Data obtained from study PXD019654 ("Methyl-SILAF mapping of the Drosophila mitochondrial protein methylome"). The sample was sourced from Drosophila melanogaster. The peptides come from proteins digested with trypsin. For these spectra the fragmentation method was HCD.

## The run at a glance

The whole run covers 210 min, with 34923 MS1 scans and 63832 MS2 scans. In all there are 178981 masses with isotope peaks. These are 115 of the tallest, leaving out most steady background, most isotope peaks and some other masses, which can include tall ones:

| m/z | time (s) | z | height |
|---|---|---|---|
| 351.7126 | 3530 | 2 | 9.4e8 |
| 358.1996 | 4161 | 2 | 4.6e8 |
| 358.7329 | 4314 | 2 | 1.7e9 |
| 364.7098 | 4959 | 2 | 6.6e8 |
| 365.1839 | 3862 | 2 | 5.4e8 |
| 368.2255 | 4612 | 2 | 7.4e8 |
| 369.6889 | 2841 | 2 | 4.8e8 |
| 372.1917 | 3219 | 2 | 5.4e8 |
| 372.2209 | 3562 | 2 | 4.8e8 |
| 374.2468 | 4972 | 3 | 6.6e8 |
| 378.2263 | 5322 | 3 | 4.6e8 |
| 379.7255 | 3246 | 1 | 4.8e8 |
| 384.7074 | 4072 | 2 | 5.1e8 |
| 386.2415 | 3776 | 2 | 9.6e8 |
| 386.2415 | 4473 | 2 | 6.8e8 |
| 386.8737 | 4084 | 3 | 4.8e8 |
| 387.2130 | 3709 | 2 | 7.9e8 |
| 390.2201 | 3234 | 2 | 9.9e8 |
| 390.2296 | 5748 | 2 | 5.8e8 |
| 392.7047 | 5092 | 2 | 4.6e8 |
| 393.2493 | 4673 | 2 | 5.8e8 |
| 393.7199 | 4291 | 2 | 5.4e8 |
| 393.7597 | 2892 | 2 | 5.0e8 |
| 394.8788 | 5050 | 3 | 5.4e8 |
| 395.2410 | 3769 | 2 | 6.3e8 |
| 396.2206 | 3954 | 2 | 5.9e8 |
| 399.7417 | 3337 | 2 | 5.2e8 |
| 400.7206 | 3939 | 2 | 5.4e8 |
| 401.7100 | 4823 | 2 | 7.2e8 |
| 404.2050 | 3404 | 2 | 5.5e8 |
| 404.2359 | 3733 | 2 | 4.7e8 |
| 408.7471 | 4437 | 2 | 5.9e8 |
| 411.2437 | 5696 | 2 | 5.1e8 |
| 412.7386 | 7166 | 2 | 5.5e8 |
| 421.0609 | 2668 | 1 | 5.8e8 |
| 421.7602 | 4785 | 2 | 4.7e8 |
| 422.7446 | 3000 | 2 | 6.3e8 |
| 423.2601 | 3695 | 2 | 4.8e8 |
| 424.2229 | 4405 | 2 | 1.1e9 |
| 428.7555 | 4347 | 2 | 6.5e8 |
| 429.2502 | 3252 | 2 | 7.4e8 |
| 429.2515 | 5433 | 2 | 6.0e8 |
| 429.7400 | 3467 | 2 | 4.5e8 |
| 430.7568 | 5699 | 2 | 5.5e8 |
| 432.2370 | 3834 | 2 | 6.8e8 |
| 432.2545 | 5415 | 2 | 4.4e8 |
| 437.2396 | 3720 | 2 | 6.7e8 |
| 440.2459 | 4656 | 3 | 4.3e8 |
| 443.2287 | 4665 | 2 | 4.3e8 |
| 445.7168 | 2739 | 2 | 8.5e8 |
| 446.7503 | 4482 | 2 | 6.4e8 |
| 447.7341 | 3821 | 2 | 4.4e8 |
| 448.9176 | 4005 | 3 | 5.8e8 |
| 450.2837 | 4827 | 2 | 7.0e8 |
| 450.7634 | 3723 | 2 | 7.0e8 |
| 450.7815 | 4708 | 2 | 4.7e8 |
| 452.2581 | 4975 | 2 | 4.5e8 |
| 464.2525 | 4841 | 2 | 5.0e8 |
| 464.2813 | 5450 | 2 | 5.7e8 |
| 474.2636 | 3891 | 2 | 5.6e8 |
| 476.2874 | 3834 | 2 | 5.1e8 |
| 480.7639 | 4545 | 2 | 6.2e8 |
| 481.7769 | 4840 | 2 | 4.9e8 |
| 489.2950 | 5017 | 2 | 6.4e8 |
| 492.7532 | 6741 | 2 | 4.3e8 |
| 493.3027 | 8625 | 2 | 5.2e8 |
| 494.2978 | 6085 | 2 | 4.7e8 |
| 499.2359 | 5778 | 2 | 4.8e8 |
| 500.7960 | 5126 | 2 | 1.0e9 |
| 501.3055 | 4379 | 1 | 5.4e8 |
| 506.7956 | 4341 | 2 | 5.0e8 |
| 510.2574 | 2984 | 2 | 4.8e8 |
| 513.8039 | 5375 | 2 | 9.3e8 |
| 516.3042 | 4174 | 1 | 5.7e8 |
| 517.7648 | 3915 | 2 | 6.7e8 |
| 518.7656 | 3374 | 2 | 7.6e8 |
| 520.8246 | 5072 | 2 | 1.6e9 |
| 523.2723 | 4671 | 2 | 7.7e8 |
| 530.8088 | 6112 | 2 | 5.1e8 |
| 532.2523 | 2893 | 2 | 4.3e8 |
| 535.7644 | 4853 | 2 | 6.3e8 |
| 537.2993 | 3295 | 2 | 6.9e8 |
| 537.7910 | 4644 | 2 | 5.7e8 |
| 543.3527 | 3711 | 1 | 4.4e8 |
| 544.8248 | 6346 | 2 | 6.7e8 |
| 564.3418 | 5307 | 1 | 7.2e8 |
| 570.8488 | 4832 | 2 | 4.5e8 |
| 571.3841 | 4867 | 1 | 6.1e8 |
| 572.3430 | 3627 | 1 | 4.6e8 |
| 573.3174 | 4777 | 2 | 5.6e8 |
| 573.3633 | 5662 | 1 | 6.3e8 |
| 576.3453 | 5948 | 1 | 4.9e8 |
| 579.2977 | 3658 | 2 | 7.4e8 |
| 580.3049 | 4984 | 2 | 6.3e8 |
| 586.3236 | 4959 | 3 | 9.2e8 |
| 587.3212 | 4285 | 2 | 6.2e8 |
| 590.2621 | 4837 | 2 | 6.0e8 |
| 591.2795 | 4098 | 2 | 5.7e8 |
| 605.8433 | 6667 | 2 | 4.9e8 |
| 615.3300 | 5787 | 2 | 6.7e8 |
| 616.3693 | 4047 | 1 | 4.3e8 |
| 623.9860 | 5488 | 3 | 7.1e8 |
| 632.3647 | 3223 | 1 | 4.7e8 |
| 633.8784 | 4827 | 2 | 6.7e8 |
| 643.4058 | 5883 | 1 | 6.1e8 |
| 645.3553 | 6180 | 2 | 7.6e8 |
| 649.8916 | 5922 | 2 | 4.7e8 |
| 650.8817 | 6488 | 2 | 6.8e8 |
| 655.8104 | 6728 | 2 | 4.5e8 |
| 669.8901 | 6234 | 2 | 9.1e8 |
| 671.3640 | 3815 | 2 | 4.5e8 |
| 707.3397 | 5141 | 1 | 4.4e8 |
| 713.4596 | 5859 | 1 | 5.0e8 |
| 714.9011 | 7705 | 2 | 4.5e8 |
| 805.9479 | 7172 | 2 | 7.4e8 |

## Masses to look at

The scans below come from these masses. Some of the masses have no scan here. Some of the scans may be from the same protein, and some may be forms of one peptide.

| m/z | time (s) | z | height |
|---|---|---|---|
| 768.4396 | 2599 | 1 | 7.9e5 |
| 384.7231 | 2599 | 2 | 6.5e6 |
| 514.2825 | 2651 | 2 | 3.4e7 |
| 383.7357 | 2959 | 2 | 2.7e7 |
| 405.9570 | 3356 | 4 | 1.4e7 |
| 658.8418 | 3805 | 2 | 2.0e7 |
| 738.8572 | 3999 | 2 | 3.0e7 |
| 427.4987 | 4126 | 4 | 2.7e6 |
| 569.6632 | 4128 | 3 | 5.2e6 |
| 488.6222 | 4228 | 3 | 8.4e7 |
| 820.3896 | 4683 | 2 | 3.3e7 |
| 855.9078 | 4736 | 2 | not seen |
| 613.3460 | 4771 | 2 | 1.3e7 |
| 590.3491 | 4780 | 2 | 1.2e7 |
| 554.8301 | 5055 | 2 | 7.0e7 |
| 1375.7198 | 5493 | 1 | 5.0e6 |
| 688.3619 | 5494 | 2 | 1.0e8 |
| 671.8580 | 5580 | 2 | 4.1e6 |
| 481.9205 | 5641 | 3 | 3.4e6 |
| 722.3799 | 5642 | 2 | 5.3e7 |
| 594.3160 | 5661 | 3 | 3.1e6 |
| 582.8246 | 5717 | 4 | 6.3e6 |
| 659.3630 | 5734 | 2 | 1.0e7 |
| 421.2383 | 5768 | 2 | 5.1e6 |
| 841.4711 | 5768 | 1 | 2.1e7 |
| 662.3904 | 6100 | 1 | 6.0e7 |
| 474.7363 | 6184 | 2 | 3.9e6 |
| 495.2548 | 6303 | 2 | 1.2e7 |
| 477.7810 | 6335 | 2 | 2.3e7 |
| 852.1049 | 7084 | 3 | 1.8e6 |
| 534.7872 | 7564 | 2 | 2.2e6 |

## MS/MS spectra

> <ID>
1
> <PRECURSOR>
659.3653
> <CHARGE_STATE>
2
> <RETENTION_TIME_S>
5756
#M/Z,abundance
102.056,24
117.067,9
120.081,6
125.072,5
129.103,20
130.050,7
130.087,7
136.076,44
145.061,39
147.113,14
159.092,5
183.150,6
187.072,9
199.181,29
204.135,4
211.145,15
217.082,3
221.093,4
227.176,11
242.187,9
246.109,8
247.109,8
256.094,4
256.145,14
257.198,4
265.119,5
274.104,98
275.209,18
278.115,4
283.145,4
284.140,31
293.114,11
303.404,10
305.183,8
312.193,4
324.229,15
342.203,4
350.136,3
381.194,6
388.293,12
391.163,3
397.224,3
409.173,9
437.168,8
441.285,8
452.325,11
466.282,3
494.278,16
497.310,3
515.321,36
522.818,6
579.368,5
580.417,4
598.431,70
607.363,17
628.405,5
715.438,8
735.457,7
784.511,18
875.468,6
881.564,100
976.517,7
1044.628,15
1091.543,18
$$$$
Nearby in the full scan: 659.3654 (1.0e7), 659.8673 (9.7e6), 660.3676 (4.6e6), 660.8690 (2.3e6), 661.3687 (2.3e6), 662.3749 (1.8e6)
Proposed sequence: SGEYPWPIIKK
How sure: 0.99
Source protein: Medium-chain specific acyl-CoA dehydrogenase, mitochondrial (Mcad, Q9VSA3)
Peak labels: imm. E 102.056, a2 117.067, y1-H2O 129.103, y1-NH3 130.087, imm. Y 136.076, b2 145.061, y1 147.113, imm. W 159.092, int PI-CO 183.150, int GE 187.072, int II-CO 199.181, int PI 211.145, int II 227.176, int IK 242.187, a3 246.109, b3-H2O 256.094, int PW-CO 256.145, y2-H2O 257.198, int EY-CO 265.119, b3 274.104, y2 275.209, int PW 284.140, int EY 293.114, int PII 324.229, int GEY 350.136, int PWP 381.194, y3 388.293, int WPI 397.224, a4 409.173, b4 437.168, y7^2+ 441.285, int PIIK 452.325, int PWPI 494.278, y8^2+ 522.818, y5 598.431, int PWPII 607.363, int PWPIIK 735.457, y6 784.511, y7 881.564, y8 1044.628

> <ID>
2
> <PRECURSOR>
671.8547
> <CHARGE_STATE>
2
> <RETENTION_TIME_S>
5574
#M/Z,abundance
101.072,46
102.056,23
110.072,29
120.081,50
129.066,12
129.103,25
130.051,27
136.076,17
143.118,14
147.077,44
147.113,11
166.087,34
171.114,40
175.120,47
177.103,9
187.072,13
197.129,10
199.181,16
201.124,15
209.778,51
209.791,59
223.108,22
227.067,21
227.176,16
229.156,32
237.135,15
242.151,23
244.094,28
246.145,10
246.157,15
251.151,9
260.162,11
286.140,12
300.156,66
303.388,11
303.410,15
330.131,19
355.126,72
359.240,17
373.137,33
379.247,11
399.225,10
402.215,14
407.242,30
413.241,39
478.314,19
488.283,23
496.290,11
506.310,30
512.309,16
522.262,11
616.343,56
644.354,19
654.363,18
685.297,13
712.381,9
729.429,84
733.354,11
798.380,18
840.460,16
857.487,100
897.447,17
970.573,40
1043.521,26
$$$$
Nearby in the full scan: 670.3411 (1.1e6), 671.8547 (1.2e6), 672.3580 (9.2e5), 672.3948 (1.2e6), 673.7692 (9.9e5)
Proposed sequence: EDQLQLQELAR
How sure: 0.99
Source protein: Medium-chain specific acyl-CoA dehydrogenase, mitochondrial (Mcad, Q9VSA3)
Peak labels: imm. Q 101.072, a1 102.056, y1 175.120, b2-H2O 227.067, y2 246.157, b3-H2O 355.126, y3 359.240, b3 373.137, y4 488.283, y5 616.343, y6 729.429, y7-NH3 840.460, y7 857.487, y8 970.573

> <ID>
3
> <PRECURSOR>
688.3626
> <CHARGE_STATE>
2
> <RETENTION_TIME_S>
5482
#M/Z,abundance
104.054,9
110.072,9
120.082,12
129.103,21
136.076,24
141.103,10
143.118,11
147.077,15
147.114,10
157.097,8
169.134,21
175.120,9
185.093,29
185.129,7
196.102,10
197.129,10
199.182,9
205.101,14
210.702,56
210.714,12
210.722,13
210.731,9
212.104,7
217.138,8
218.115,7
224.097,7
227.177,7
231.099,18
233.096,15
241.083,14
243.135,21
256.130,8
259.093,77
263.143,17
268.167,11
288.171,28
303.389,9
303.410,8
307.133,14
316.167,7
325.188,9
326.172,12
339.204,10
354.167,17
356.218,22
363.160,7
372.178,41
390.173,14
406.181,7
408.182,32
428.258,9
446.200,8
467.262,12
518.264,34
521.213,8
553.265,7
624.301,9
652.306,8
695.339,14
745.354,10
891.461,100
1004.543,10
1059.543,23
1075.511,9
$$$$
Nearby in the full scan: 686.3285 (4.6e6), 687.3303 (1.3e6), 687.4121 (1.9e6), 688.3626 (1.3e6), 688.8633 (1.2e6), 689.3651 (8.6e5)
Proposed sequence: EEIIPVAAQYDK
How sure: 0.99
Source protein: Medium-chain specific acyl-CoA dehydrogenase, mitochondrial (Mcad, Q9VSA3)
Peak labels: y1-H2O 129.103, imm. Y 136.076, y1 147.114, a2 231.099, b2-H2O 241.083, b2 259.093, int PVA 268.167, int PVAA 339.204, b3-H2O 354.167, int EII 356.218, b3 372.178, y3-NH3 408.182, int PVAAQ 467.262, y4 553.265, y5 624.301, y6 695.339, y8 891.461, y9 1004.543

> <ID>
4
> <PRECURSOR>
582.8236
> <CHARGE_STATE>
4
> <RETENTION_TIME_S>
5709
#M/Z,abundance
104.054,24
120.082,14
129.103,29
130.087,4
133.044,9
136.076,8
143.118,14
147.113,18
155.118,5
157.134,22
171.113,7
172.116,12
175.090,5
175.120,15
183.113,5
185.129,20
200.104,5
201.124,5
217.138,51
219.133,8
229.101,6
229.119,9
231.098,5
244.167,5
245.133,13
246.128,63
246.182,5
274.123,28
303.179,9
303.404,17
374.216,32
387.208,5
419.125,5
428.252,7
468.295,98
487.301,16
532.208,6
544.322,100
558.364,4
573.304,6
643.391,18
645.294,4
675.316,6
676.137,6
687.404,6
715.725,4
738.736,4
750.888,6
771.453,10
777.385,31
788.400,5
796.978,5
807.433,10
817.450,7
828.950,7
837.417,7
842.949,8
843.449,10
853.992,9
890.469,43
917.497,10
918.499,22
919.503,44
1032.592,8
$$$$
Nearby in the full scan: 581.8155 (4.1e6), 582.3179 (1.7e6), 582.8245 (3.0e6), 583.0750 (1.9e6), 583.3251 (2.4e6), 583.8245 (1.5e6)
Proposed sequence: IAMGTFDKTRPPVAAGAVGLAQR as its M+1 isotope
How sure: 0.99
Source protein: Medium-chain specific acyl-CoA dehydrogenase, mitochondrial (Mcad, Q9VSA3)
Peak labels: imm. M 104.054, imm. F 120.082, a2 157.134, y1 175.120, b2 185.129, int AAG 200.104, y2 303.179, y3 374.216, y4 487.301, y5 544.322, y6 643.391, y22^3+ 738.736, y8 771.453, b16^2+ 807.433, b17^2+ 842.949, b17^2+ iso1 843.449, y17^2+ 853.992

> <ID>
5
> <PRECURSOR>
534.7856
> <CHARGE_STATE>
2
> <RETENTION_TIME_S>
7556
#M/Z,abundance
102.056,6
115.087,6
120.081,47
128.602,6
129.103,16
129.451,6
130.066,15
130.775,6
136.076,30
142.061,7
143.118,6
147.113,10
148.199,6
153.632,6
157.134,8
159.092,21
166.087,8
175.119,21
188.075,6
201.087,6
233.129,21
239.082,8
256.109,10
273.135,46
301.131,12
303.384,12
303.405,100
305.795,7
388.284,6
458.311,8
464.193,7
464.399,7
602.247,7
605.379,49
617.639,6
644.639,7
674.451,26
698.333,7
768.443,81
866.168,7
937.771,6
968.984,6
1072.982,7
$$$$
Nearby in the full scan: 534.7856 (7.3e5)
Proposed sequence: NWYFVLAR
How sure: 0.95
Source protein: Medium-chain specific acyl-CoA dehydrogenase, mitochondrial (Mcad, Q9VSA3)
Peak labels: imm. F 120.081, imm. Y 136.076, imm. W 159.092, y1 175.119, a2 273.135, b2 301.131, y4 458.311, b3 464.193, y5 605.379, y6 768.443

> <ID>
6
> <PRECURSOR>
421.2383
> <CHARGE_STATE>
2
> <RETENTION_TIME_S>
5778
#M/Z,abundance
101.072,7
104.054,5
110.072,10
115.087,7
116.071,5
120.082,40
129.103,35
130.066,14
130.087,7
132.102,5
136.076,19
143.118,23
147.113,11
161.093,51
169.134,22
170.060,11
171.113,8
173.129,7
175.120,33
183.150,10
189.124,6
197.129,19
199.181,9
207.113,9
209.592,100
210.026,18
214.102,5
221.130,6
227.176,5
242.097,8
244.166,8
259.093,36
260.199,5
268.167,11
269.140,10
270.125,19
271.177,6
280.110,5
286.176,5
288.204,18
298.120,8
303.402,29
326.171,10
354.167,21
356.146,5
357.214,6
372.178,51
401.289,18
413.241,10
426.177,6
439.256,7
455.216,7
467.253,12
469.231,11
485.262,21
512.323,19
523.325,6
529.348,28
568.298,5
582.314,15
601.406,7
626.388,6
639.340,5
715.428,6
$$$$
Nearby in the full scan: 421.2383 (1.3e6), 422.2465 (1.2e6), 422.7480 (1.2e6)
Compared with scan 3, the neutral mass is about 534.25 Da lighter. The peaks in common include that scan's b2 and b3. Shifted by that mass: scan 3's y6 to 161.093 (y2 here), y8 to 357.214 (y4 here).
Proposed sequence: EEIIPVAA
How sure: 0.95
Source protein: Medium-chain specific acyl-CoA dehydrogenase, mitochondrial (Mcad, Q9VSA3)
Peak labels: y2 161.093, b2 259.093, int PVA 268.167, b3-H2O 354.167, y4 357.214, b3 372.178, b4-H2O 467.253, b4 485.262, b5 582.314

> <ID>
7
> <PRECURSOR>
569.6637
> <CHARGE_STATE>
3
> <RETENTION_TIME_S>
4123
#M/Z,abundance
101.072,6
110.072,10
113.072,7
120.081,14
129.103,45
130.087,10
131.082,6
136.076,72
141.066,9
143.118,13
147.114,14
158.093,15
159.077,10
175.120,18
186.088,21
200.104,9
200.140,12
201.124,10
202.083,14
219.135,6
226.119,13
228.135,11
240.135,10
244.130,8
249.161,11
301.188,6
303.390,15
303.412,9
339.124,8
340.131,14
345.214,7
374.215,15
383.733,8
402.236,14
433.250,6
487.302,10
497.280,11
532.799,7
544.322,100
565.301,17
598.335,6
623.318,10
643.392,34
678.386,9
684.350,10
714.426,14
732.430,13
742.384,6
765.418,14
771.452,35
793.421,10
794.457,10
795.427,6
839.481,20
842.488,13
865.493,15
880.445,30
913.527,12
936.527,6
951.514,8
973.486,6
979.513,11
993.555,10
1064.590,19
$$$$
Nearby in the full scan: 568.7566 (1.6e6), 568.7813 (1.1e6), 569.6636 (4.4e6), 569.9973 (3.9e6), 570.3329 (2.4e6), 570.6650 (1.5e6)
Proposed sequence: DKTRPPVAAGAVGLAQR
How sure: 0.98
Source protein: Medium-chain specific acyl-CoA dehydrogenase, mitochondrial (Mcad, Q9VSA3)
Peak labels: imm. Q 101.072, y1-NH3 158.093, y1 175.120, int AQ 200.104, b2-H2O 226.119, int GAV 228.135, b2 244.130, y3 374.215, b8^2+ 433.250, y4 487.302, b10^2+ 497.280, b11^2+ 532.799, y5 544.322, b5 598.335, y6 643.392, y7 714.426, y15^2+ 732.430, y8 771.452, b7 794.457, y9 842.488, b8 865.493, y10 913.527, b9 936.527, b10 993.555, b11 1064.590

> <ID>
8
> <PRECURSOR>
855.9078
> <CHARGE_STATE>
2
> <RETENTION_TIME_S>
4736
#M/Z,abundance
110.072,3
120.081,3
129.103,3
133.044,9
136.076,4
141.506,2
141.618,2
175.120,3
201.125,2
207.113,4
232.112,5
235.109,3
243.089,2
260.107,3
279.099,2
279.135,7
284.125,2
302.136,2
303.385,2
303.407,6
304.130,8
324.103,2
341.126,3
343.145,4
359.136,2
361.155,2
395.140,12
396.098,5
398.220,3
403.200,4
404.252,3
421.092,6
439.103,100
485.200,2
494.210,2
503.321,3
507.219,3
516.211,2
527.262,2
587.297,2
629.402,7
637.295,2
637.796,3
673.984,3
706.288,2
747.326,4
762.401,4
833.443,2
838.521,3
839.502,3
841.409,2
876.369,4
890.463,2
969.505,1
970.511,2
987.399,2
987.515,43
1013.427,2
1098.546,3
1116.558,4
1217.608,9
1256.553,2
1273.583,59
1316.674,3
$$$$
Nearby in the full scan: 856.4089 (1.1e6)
Proposed sequence: AYC(+57.02)VTEPGAGSDVSGIK
How sure: 0.99
Source protein: Medium-chain specific acyl-CoA dehydrogenase, mitochondrial (Mcad, Q9VSA3)
Peak labels: y1-H2O 129.103, imm. C(cam) 133.044, imm. Y 136.076, a2 207.113, b2 235.109, int EPG 284.125, int SDV 302.136, int C(+57.02)VT-H2O 343.145, int C(+57.02)VT 361.155, b3 395.140, y4 404.252, int PGAGSD 485.200, b4 494.210, y5 503.321, b6-H2O 706.288, y8 762.401, y9 833.443, y10 890.463, y11-H2O 969.505, y11-H2O iso1 970.511, y11 987.515, y12-H2O 1098.546, y12 1116.558, y13 1217.608, y14 1316.674

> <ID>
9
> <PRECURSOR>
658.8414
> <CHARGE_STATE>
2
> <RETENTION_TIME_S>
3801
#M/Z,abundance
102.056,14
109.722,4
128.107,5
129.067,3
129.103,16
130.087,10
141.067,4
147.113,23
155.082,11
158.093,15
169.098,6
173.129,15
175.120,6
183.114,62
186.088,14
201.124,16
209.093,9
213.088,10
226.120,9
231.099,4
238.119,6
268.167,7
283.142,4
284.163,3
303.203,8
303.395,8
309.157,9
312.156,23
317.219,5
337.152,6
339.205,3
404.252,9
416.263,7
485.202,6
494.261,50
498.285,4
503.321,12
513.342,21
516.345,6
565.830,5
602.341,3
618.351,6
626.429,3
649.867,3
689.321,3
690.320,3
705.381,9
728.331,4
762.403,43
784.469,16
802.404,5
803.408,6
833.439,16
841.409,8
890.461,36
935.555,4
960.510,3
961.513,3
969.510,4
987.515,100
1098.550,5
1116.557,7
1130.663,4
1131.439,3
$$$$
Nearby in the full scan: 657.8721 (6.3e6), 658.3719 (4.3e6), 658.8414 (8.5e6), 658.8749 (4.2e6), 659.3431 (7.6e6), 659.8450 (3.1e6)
Against scan 8, the neutral mass is about 394.13 Da lighter. Recurring here: that scan's y4, y5, y8, y9, y10, y11 and y12.
Proposed sequence: VTEPGAGSDVSGIK
How sure: 0.99
Source protein: Medium-chain specific acyl-CoA dehydrogenase, mitochondrial (Mcad, Q9VSA3)
Peak labels: imm. E 102.056, int GA 129.067, y1-H2O 129.103, y1-NH3 130.087, y1 147.113, int PG 155.082, a2 173.129, b2-H2O 183.114, int GAG 186.088, b2 201.124, int TE-H2O 213.088, int PGA 226.120, int TE 231.099, int PGAG 283.142, b3-H2O 312.156, y3 317.219, y4 404.252, int PGAGSD 485.202, y11^2+ 494.261, y5 503.321, y6 618.351, y7 705.381, y8 762.403, y9 833.439, y10 890.461, y11-H2O 969.510, y11 987.515, y12-H2O 1098.550, y12 1116.557

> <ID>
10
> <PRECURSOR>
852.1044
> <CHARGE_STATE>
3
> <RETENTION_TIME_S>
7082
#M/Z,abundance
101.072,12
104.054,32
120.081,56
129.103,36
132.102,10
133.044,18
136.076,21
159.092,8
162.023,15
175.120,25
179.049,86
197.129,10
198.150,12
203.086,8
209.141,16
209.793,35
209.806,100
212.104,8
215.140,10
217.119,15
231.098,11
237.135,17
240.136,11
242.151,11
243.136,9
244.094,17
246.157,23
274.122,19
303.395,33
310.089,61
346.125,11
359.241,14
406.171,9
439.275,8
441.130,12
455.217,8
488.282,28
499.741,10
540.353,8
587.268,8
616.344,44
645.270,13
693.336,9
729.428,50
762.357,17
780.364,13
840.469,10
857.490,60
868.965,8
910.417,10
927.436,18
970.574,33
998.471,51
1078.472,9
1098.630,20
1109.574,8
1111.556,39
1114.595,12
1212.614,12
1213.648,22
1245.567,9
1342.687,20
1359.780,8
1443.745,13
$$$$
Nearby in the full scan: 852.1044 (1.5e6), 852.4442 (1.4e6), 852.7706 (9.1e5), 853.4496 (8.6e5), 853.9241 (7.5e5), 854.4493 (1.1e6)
Compared with scan 2, the neutral mass is about 1211.60 Da heavier. Shared peaks include that scan's y1, y2, y3, y4, y5, y6, y7 and y8.
Proposed sequence: HVSPNGTSFALTEDQLQLQELAR
How sure: 0.99
Source protein: Medium-chain specific acyl-CoA dehydrogenase, mitochondrial (Mcad, Q9VSA3)
Peak labels: imm. Q 101.072, imm. F 120.081, y1 175.120, int LT-H2O 197.129, a2 209.141, int PN 212.104, int LT 215.140, int TE 231.098, b2 237.135, int QL 242.151, int EL 243.136, int DQ 244.094, y2 246.157, int TED 346.125, y3 359.241, b9-H2O^2+ 455.217, y4 488.282, b10^2+ 499.741, y5 616.344, b7 693.336, y6 729.428, b8-H2O 762.357, b8 780.364, y7-NH3 840.469, y7 857.490, b9-NH3 910.417, b9 927.436, y8 970.574, b10 998.471, y9 1098.630, b11 1111.556, b12 1212.614, y10 1213.648, y11 1342.687, y12 1443.745

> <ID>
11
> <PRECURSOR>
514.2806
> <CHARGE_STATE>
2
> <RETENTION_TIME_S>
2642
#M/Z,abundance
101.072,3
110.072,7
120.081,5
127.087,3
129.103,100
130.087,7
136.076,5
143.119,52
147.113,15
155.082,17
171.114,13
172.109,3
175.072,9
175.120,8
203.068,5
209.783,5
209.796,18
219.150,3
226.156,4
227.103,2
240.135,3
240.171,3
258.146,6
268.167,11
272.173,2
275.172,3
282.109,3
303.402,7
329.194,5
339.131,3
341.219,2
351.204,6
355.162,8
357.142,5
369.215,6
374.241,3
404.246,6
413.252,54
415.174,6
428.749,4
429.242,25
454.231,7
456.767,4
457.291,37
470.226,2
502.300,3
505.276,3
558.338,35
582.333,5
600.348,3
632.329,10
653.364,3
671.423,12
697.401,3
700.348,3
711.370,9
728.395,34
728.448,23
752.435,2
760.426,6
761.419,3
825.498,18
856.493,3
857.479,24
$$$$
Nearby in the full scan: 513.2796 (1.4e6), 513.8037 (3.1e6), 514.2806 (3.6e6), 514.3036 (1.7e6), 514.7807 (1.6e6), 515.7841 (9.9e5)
Proposed sequence: DSPGLTPGRK
How sure: 0.99
Source protein: Medium-chain specific acyl-CoA dehydrogenase, mitochondrial (Mcad, Q9VSA3)
Peak labels: y1-H2O 129.103, y1-NH3 130.087, y1 147.113, a2 175.072, b2 203.068, int PGL 268.167, b3-H2O 282.109, b4-H2O 339.131, b4 357.142, int PGLT 369.215, y8-H2O^2+ 404.246, y8^2+ 413.252, y9^2+ 456.767, y4 457.291, b5 470.226, precursor-H2O^2+ 505.276, y5 558.338, y6 671.423, y7 728.448, y8 825.498

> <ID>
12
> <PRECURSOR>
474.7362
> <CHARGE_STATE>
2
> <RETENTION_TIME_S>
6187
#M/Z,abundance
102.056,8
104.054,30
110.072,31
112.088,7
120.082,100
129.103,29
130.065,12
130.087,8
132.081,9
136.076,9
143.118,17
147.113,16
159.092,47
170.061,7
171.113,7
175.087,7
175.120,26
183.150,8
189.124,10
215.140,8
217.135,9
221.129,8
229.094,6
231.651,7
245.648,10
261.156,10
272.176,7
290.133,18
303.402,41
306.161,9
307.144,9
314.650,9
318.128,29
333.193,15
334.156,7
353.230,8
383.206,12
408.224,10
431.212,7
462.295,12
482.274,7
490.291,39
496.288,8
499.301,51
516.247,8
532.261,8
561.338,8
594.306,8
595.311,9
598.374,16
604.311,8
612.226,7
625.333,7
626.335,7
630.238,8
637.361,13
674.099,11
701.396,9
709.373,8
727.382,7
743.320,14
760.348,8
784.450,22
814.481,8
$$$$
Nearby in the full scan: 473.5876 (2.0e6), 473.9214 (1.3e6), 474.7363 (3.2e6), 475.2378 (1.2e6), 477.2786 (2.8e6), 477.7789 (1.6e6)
Proposed sequence: MWITNGGVA
How sure: 0.40
Source protein: Medium-chain specific acyl-CoA dehydrogenase, mitochondrial (Mcad, Q9VSA3), if the peptide is right
Peak labels: imm. M 104.054, imm. W 159.092, y2-H2O 171.113, y2 189.124, a2 290.133, b2 318.128, b3 431.212, b4 532.261, b7-NH3 743.320, b7 760.348

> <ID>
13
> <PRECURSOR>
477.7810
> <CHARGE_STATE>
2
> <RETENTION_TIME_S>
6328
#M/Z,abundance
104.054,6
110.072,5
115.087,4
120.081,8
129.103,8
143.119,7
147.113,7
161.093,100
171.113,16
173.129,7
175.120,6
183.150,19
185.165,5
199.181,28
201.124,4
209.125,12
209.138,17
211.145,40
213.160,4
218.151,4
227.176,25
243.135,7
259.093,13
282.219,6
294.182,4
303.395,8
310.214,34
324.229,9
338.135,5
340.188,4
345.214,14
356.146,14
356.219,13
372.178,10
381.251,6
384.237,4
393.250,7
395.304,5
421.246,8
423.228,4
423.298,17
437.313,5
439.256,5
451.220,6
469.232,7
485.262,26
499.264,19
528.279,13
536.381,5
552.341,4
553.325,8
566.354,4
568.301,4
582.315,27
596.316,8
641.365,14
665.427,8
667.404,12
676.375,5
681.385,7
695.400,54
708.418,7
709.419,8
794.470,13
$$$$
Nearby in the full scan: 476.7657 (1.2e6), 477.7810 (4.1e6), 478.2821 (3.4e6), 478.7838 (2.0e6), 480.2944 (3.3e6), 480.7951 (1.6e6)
Proposed sequence: LLEEPLVAA
How sure: 0.98
Source protein: Medium-chain specific acyl-CoA dehydrogenase, mitochondrial (Mcad, Q9VSA3)
Peak labels: y2 161.093, a2 199.181, b2 227.176, int PLV 310.214, int EEP-H2O 338.135, int EPL 340.188, int EEP 356.146, b3 356.219, int LEE 372.178, int PLVA 381.251, int EPLV 439.256, int LEEP 469.232, b4 485.262, b5 582.315, a6 667.404, b6 695.400, b7 794.470

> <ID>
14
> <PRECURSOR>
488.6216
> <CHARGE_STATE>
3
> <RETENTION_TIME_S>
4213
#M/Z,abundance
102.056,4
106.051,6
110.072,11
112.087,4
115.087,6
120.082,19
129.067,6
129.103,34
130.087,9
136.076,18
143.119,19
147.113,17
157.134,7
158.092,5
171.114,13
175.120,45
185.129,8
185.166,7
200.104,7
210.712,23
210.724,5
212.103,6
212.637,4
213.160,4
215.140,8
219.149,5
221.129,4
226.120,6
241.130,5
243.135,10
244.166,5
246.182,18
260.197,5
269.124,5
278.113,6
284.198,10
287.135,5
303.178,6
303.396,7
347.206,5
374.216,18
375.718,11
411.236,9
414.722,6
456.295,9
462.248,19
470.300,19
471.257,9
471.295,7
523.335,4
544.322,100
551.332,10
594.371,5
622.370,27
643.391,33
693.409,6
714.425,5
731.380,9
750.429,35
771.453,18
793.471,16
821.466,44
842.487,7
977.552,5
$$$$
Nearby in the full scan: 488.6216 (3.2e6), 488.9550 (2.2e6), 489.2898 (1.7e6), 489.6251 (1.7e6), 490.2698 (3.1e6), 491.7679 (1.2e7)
Relative to scan 7, this peptide measures about 243.13 Da lighter. Shared peaks include scan 7's y1, y3, y5, y6, y7, y8 and y9. Moved by the same mass, divided by the ion's charge: that scan's b7 to 551.332 (b5 here), b8 to 622.370 (b6 here), b9 to 693.409 (b7 here), b10 to 750.429 (b8 here), b10^2+ to 375.718 (b8^2+ here).
Proposed sequence: TRPPVAAGAVGLAQR
How sure: 0.99
Source protein: Medium-chain specific acyl-CoA dehydrogenase, mitochondrial (Mcad, Q9VSA3)
Peak labels: imm. R-NH3 112.087, int AG 129.067, int VA-CO 143.119, int LA-CO 157.134, y1-NH3 158.092, int VA 171.114, y1 175.120, int LA 185.129, int AQ 200.104, b2-NH3 241.130, y2 303.178, b7^2+ 347.206, y3 374.216, b8^2+ 375.718, b9^2+ 411.236, a5 523.335, y5 544.322, b5 551.332, a6 594.371, b6 622.370, y6 643.391, b7 693.409, y7 714.425, b8 750.429, y8 771.453, a9 793.471, b9 821.466, y9 842.487, b11 977.552

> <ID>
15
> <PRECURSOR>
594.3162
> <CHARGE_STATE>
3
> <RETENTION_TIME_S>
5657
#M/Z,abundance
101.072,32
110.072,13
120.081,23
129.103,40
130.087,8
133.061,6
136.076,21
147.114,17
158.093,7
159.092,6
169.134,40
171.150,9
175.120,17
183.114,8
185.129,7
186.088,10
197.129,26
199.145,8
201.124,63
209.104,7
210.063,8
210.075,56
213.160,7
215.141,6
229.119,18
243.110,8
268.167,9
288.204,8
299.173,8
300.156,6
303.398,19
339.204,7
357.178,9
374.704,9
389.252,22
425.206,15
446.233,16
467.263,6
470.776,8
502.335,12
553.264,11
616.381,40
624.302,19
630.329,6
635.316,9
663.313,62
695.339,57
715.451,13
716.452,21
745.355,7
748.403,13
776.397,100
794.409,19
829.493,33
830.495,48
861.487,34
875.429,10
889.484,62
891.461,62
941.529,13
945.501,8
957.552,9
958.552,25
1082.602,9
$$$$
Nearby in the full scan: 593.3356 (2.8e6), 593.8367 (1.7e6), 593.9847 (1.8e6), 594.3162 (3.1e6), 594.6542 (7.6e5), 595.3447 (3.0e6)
Proposed sequence: FTREEIIPVAAQYDK as its M+1 isotope
How sure: 0.99
Source protein: Medium-chain specific acyl-CoA dehydrogenase, mitochondrial (Mcad, Q9VSA3)
Peak labels: imm. Q 101.072, imm. F 120.081, y1-H2O 129.103, y1-NH3 130.087, imm. Y 136.076, y1 147.114, int PVA 268.167, int PVAA 339.204, y3 425.206, y8^2+ 446.233, int PVAAQ 467.263, y4 553.264, y5 624.302, int PVAAQY 630.329, a5 635.316, b5 663.313, y6 695.339, a6 748.403, b6 776.397, y7 794.409, a7 861.487, b7 889.484, y8 891.461

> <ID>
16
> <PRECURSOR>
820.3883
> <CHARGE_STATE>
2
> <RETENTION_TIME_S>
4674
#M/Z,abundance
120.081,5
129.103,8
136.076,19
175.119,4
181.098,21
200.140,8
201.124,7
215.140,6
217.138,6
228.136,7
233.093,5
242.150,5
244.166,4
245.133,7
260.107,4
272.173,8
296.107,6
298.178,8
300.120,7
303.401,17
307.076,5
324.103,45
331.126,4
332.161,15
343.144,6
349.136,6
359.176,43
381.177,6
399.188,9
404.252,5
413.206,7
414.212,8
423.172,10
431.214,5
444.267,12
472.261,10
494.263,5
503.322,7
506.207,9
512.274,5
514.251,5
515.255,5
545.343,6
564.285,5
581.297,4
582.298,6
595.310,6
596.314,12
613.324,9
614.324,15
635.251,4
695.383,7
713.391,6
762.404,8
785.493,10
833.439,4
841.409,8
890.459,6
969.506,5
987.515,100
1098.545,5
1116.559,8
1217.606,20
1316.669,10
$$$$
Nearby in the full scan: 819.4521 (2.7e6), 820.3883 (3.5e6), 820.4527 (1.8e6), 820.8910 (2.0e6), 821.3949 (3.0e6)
Against scan 8, the neutral mass is about 71.04 Da lighter. The peaks in common include scan 8's y5, y8, y9, y10, y11, y12, y13 and y14. Moved by the same mass: that scan's b3 to 324.103 (b2 here), b4 to 423.172 (b3 here).
Proposed sequence: YC(+57.02)VTEPGAGSDVSGIK
How sure: 0.99
Source protein: Medium-chain specific acyl-CoA dehydrogenase, mitochondrial (Mcad, Q9VSA3)
Peak labels: y1-H2O 129.103, imm. Y 136.076, int VT 201.124, int C(+57.02)V 260.107, a2 296.107, b2 324.103, int AGSD 331.126, y4 404.252, b3 423.172, y11^2+ 494.263, y5 503.322, b4-H2O 506.207, b5-H2O 635.251, y8 762.404, y9 833.439, y10 890.459, y11-H2O 969.506, y11 987.515, y12-H2O 1098.545, y12 1116.559, y13 1217.606, y14 1316.669

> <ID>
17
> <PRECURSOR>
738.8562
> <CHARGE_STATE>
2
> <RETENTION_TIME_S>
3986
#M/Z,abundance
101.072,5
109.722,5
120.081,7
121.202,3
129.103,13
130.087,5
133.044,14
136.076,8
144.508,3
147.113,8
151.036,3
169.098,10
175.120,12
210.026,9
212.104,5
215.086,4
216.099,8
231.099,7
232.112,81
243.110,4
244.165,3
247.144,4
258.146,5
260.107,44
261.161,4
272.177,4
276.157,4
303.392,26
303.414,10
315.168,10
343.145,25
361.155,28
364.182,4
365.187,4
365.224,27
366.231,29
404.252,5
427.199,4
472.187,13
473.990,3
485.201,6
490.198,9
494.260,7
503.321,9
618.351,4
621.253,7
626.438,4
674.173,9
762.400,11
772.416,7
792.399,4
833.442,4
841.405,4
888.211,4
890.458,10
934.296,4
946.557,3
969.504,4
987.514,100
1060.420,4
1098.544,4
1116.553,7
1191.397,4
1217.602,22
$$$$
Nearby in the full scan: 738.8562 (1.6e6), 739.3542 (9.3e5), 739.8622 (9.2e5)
Against scan 9, this peptide measures about 160.03 Da heavier. Shared peaks include scan 9's y5, y6, y8, y9, y10, y11, y11^2+ and y12. Moved by the same mass: that scan's b2 to 361.155 (b3 here).
Proposed sequence: C(+57.02)VTEPGAGSDVSGIK
How sure: 0.99
Source protein: Medium-chain specific acyl-CoA dehydrogenase, mitochondrial (Mcad, Q9VSA3)
Peak labels: y1-H2O 129.103, y1-NH3 130.087, a1 133.044, y1 147.113, int AGS 216.099, int TE 231.099, a2 232.112, int SGI 258.146, b2 260.107, b3-H2O 343.145, b3 361.155, y4 404.252, b4-H2O 472.187, int PGAGSD 485.201, b4 490.198, y11^2+ 494.260, y5 503.321, y6 618.351, y8 762.400, y9 833.442, y10 890.458, y11-H2O 969.504, y11 987.514, y12-H2O 1098.544, y12 1116.553, y13 1217.602

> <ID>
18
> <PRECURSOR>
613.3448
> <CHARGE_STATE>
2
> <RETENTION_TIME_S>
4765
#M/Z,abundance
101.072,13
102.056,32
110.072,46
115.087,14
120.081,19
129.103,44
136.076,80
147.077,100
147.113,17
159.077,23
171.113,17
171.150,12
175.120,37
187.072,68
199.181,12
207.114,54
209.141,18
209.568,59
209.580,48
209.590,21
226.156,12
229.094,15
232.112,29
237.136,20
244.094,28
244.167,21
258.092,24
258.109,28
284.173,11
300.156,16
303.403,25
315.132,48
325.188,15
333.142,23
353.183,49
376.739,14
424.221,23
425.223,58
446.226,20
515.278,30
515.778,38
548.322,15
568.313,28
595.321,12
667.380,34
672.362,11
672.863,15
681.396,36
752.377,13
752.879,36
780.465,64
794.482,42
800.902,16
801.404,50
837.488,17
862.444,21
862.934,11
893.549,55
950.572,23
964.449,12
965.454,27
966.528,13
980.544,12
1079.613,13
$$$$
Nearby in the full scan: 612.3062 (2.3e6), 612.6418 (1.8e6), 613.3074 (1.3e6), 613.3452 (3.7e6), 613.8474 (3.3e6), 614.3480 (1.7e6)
Proposed sequence: VPKENVLIGEGA
How sure: 0.99
Source protein: Medium-chain specific acyl-CoA dehydrogenase, mitochondrial (Mcad, Q9VSA3)
Peak labels: imm. E 102.056, y2 147.077, int GEG 244.094, y3-H2O 258.109, int IGE 300.156, y4-H2O 315.132, b6-H2O^2+ 325.188, y4 333.142, y5 446.226, b5 568.313, b6 667.380, int PKENVL 681.396, b7 780.465, b8 893.549, b9 950.572, b10 1079.613

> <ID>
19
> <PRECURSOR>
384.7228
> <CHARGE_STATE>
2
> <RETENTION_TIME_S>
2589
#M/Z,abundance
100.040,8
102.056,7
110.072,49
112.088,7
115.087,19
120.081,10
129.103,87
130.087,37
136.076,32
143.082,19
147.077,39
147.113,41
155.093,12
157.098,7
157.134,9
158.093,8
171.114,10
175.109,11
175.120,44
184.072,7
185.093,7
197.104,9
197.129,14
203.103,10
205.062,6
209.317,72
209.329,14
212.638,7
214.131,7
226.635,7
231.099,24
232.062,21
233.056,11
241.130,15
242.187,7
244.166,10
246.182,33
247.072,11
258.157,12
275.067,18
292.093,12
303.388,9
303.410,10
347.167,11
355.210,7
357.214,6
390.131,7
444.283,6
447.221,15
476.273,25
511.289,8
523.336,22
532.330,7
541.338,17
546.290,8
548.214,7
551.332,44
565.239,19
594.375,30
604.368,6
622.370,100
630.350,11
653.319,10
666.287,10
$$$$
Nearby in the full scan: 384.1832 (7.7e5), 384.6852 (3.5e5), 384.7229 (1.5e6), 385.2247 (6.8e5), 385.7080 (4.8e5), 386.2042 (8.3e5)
Compared with scan 14, this peptide measures about 695.41 Da lighter. The peaks in common include scan 14's b5 and b6. Moved by the same mass: that scan's y9 to 147.077 (y2 here).
Proposed sequence: TRPPVAAG
How sure: 0.95
Source protein: Medium-chain specific acyl-CoA dehydrogenase, mitochondrial (Mcad, Q9VSA3)
Peak labels: imm. R-NH3 112.088, y2 147.077, b4^2+ 226.635, b2-NH3 241.130, b2 258.157, b3 355.210, y6 511.289, a5 523.336, b5 551.332, a6 594.375, b6 622.370

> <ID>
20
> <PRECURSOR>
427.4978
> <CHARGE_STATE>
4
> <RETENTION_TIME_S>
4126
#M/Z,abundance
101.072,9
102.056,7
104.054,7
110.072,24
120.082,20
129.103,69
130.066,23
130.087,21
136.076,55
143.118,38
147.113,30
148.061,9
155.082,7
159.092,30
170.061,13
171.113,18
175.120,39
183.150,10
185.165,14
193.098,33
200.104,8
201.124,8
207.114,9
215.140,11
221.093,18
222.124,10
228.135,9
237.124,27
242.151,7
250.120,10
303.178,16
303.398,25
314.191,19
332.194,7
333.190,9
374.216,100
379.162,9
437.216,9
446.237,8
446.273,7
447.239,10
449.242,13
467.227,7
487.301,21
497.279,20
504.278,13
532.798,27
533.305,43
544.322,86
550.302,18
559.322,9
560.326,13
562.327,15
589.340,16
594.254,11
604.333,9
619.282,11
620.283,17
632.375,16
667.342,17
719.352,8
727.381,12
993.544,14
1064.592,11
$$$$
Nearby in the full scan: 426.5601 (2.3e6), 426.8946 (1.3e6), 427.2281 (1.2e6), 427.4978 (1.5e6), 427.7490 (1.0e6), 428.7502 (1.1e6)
Same neutral mass as scan 7, in a different charge state and at about the same time. Shared peaks include that scan's b10, b10^2+, b11, b11^2+, y1, y3, y4 and y5.
Proposed sequence: DKTRPPVAAGAVGLAQR
How sure: 0.90
Source protein: Medium-chain specific acyl-CoA dehydrogenase, mitochondrial (Mcad, Q9VSA3)
Peak labels: imm. Q 101.072, y1 175.120, int AAG 200.104, int GAV 228.135, int VAA 242.151, y2 303.178, y3 374.216, y4 487.301, b10^2+ 497.279, b11^2+ 532.798, y5 544.322, b10 993.544, b11 1064.592

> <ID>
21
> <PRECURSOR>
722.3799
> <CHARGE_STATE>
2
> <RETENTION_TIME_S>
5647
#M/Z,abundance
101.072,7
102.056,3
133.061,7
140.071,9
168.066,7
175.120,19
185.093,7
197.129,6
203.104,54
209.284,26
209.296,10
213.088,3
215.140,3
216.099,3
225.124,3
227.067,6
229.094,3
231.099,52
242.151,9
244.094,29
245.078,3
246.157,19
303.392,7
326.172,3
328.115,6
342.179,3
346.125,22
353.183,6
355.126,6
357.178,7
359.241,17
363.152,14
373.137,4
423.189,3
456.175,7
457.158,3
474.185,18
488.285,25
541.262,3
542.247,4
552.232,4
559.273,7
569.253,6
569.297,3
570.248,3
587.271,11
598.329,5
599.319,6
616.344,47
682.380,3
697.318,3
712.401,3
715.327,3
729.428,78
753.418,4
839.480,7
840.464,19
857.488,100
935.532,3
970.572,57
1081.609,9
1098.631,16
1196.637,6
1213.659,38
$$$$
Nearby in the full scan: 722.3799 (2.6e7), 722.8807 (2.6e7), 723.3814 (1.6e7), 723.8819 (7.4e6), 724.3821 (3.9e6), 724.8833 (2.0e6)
Relative to scan 2, this peptide measures about 101.05 Da heavier. Recurring here: scan 2's y1, y2, y3, y4, y5, y6, y7 and y8. Shifted by that mass: that scan's b3 to 474.185 (b4 here).
Proposed sequence: TEDQLQLQELAR
How sure: 0.99
Source protein: Medium-chain specific acyl-CoA dehydrogenase, mitochondrial (Mcad, Q9VSA3)
Peak labels: imm. Q 101.072, imm. E 102.056, y1 175.120, a2 203.104, b2-H2O 213.088, int DQ-CO 216.099, int ED-H2O 227.067, b2 231.099, int QL 242.151, int DQ 244.094, int ED 245.078, y2 246.157, b3-H2O 328.115, b3 346.125, int EDQ-H2O 355.126, int DQL 357.178, y3 359.241, int EDQ 373.137, b4-H2O 456.175, b4-NH3 457.158, b4 474.185, y4 488.285, a5 559.273, b5-H2O 569.253, b5-NH3 570.248, b5 587.271, y5-H2O 598.329, y5-NH3 599.319, y5 616.344, b6-H2O 697.318, y6-NH3 712.401, b6 715.327, y6 729.428, y7-H2O 839.480, y7-NH3 840.464, y7 857.488, y8 970.572, y9-NH3 1081.609, y9 1098.631, y10-NH3 1196.637, y10 1213.659

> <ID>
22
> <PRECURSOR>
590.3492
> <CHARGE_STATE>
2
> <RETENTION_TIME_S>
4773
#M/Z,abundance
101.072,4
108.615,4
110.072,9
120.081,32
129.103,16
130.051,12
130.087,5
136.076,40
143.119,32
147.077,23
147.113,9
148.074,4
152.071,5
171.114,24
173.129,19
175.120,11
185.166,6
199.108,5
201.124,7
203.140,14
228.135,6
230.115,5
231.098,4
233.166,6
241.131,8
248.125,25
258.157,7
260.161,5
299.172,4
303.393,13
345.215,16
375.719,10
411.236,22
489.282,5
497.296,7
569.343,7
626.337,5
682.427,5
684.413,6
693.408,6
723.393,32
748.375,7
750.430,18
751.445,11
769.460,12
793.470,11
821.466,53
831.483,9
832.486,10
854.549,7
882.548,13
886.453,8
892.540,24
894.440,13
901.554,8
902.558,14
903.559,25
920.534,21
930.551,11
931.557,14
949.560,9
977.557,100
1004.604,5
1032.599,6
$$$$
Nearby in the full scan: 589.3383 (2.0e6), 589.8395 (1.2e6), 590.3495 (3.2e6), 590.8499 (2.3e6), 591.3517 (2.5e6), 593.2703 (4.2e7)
Relative to scan 14, this peptide measures about 284.16 Da lighter. Shared peaks include that scan's b7, b8, b8^2+, b9, b9^2+ and b11. Moved by the same mass: scan 14's y5 to 260.161 (y3 here).
Proposed sequence: TRPPVAAGAVGLA
How sure: 0.99
Source protein: Medium-chain specific acyl-CoA dehydrogenase, mitochondrial (Mcad, Q9VSA3)
Peak labels: y2 203.140, int GAV 228.135, b2-NH3 241.131, b2 258.157, y3 260.161, int VAAG 299.172, b8^2+ 375.719, b9^2+ 411.236, b11^2+ 489.282, b7 693.408, b8 750.430, a9 793.470, b9 821.466, a10 892.540, b10 920.534, a11 949.560, b11 977.557

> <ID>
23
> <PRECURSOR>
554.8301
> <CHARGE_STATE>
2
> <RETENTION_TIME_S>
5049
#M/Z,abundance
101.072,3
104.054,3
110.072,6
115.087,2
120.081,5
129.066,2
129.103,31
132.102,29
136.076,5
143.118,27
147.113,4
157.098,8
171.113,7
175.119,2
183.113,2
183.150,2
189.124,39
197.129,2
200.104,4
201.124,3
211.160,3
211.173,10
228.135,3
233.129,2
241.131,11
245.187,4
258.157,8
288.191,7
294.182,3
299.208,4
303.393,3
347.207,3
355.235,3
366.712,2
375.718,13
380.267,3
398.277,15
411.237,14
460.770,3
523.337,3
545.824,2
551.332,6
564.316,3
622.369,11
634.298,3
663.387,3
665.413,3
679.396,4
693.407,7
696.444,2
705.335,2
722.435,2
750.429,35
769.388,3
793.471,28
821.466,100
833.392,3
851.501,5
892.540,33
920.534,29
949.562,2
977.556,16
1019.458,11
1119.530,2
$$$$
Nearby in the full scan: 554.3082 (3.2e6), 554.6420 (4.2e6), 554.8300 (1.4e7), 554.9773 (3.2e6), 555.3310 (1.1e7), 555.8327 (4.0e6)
Against scan 22, this peptide measures about 71.04 Da lighter. The peaks in common include scan 22's b2, b7, b8, b8^2+, b9, b9^2+, b10 and b11. Shifted by that mass: scan 22's y2 to 132.102 (y1 here), y3 to 189.124 (y2 here).
Proposed sequence: TRPPVAAGAVGL
How sure: 0.99
Source protein: Medium-chain specific acyl-CoA dehydrogenase, mitochondrial (Mcad, Q9VSA3)
Peak labels: int AG-CO 101.072, int AG 129.066, int VG-CO 129.103, y1 132.102, int VG 157.098, y2-H2O 171.113, y2 189.124, int PV 197.129, int AAG 200.104, int GAV 228.135, b2-NH3 241.131, b2 258.157, y3 288.191, int PPV 294.182, b7^2+ 347.207, b8-H2O^2+ 366.712, b8^2+ 375.718, b9^2+ 411.237, b10^2+ 460.770, a5 523.337, precursor-H2O^2+ 545.824, b5 551.332, b6 622.369, a7 665.413, b7 693.407, a8 722.435, b8 750.429, a9 793.471, b9 821.466, y10 851.501, a10 892.540, b10 920.534, a11 949.562, b11 977.556

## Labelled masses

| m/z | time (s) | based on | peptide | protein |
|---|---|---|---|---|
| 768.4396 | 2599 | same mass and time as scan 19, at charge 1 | TRPPVAAG | Mcad |
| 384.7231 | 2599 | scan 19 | TRPPVAAG | Mcad |
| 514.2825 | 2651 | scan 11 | DSPGLTPGRK | Mcad |
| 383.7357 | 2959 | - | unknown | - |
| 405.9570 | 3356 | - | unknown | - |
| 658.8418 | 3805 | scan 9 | VTEPGAGSDVSGIK | Mcad |
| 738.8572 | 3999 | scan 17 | C(+57.02)VTEPGAGSDVSGIK | Mcad |
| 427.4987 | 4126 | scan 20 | DKTRPPVAAGAVGLAQR | Mcad |
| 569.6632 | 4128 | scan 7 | DKTRPPVAAGAVGLAQR | Mcad |
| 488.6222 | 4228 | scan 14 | TRPPVAAGAVGLAQR | Mcad |
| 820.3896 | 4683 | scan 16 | YC(+57.02)VTEPGAGSDVSGIK | Mcad |
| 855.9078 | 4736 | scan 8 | AYC(+57.02)VTEPGAGSDVSGIK | Mcad |
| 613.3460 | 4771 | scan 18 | VPKENVLIGEGA | Mcad |
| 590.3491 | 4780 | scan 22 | TRPPVAAGAVGLA | Mcad |
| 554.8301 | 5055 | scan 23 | TRPPVAAGAVGL | Mcad |
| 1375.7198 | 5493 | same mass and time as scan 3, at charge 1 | EEIIPVAAQYDK | Mcad |
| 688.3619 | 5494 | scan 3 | EEIIPVAAQYDK | Mcad |
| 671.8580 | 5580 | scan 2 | EDQLQLQELAR | Mcad |
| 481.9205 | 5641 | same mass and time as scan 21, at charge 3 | TEDQLQLQELAR | Mcad |
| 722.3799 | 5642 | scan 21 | TEDQLQLQELAR | Mcad |
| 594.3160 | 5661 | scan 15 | FTREEIIPVAAQYDK as its M+1 isotope | Mcad |
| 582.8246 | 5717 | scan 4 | IAMGTFDKTRPPVAAGAVGLAQR as its M+1 isotope | Mcad |
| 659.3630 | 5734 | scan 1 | SGEYPWPIIKK | Mcad |
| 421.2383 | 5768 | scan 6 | EEIIPVAA | Mcad |
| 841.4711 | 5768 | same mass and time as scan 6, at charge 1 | EEIIPVAA | Mcad |
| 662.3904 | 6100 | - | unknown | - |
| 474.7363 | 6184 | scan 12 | MWITNGGVA (only a guess) | Mcad, if the peptide is right |
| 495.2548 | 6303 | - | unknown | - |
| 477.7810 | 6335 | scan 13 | LLEEPLVAA | Mcad |
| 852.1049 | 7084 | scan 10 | HVSPNGTSFALTEDQLQLQELAR | Mcad |
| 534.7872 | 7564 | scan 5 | NWYFVLAR | Mcad |

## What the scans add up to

- Scans 1, 2, 3, 4, 5, 6, 7, 8, 9, 10, 11, 13, 14, 15, 16, 17, 18, 19, 20, 21, 22 and 23: 21 peptides of Medium-chain specific acyl-CoA dehydrogenase, mitochondrial (Mcad, Q9VSA3). These scans cover residues 27-49, 51-76, 145-169, 195-202, 223-232, 253-264 and 268-290 of its 419 residues. Scan 12 may belong here too.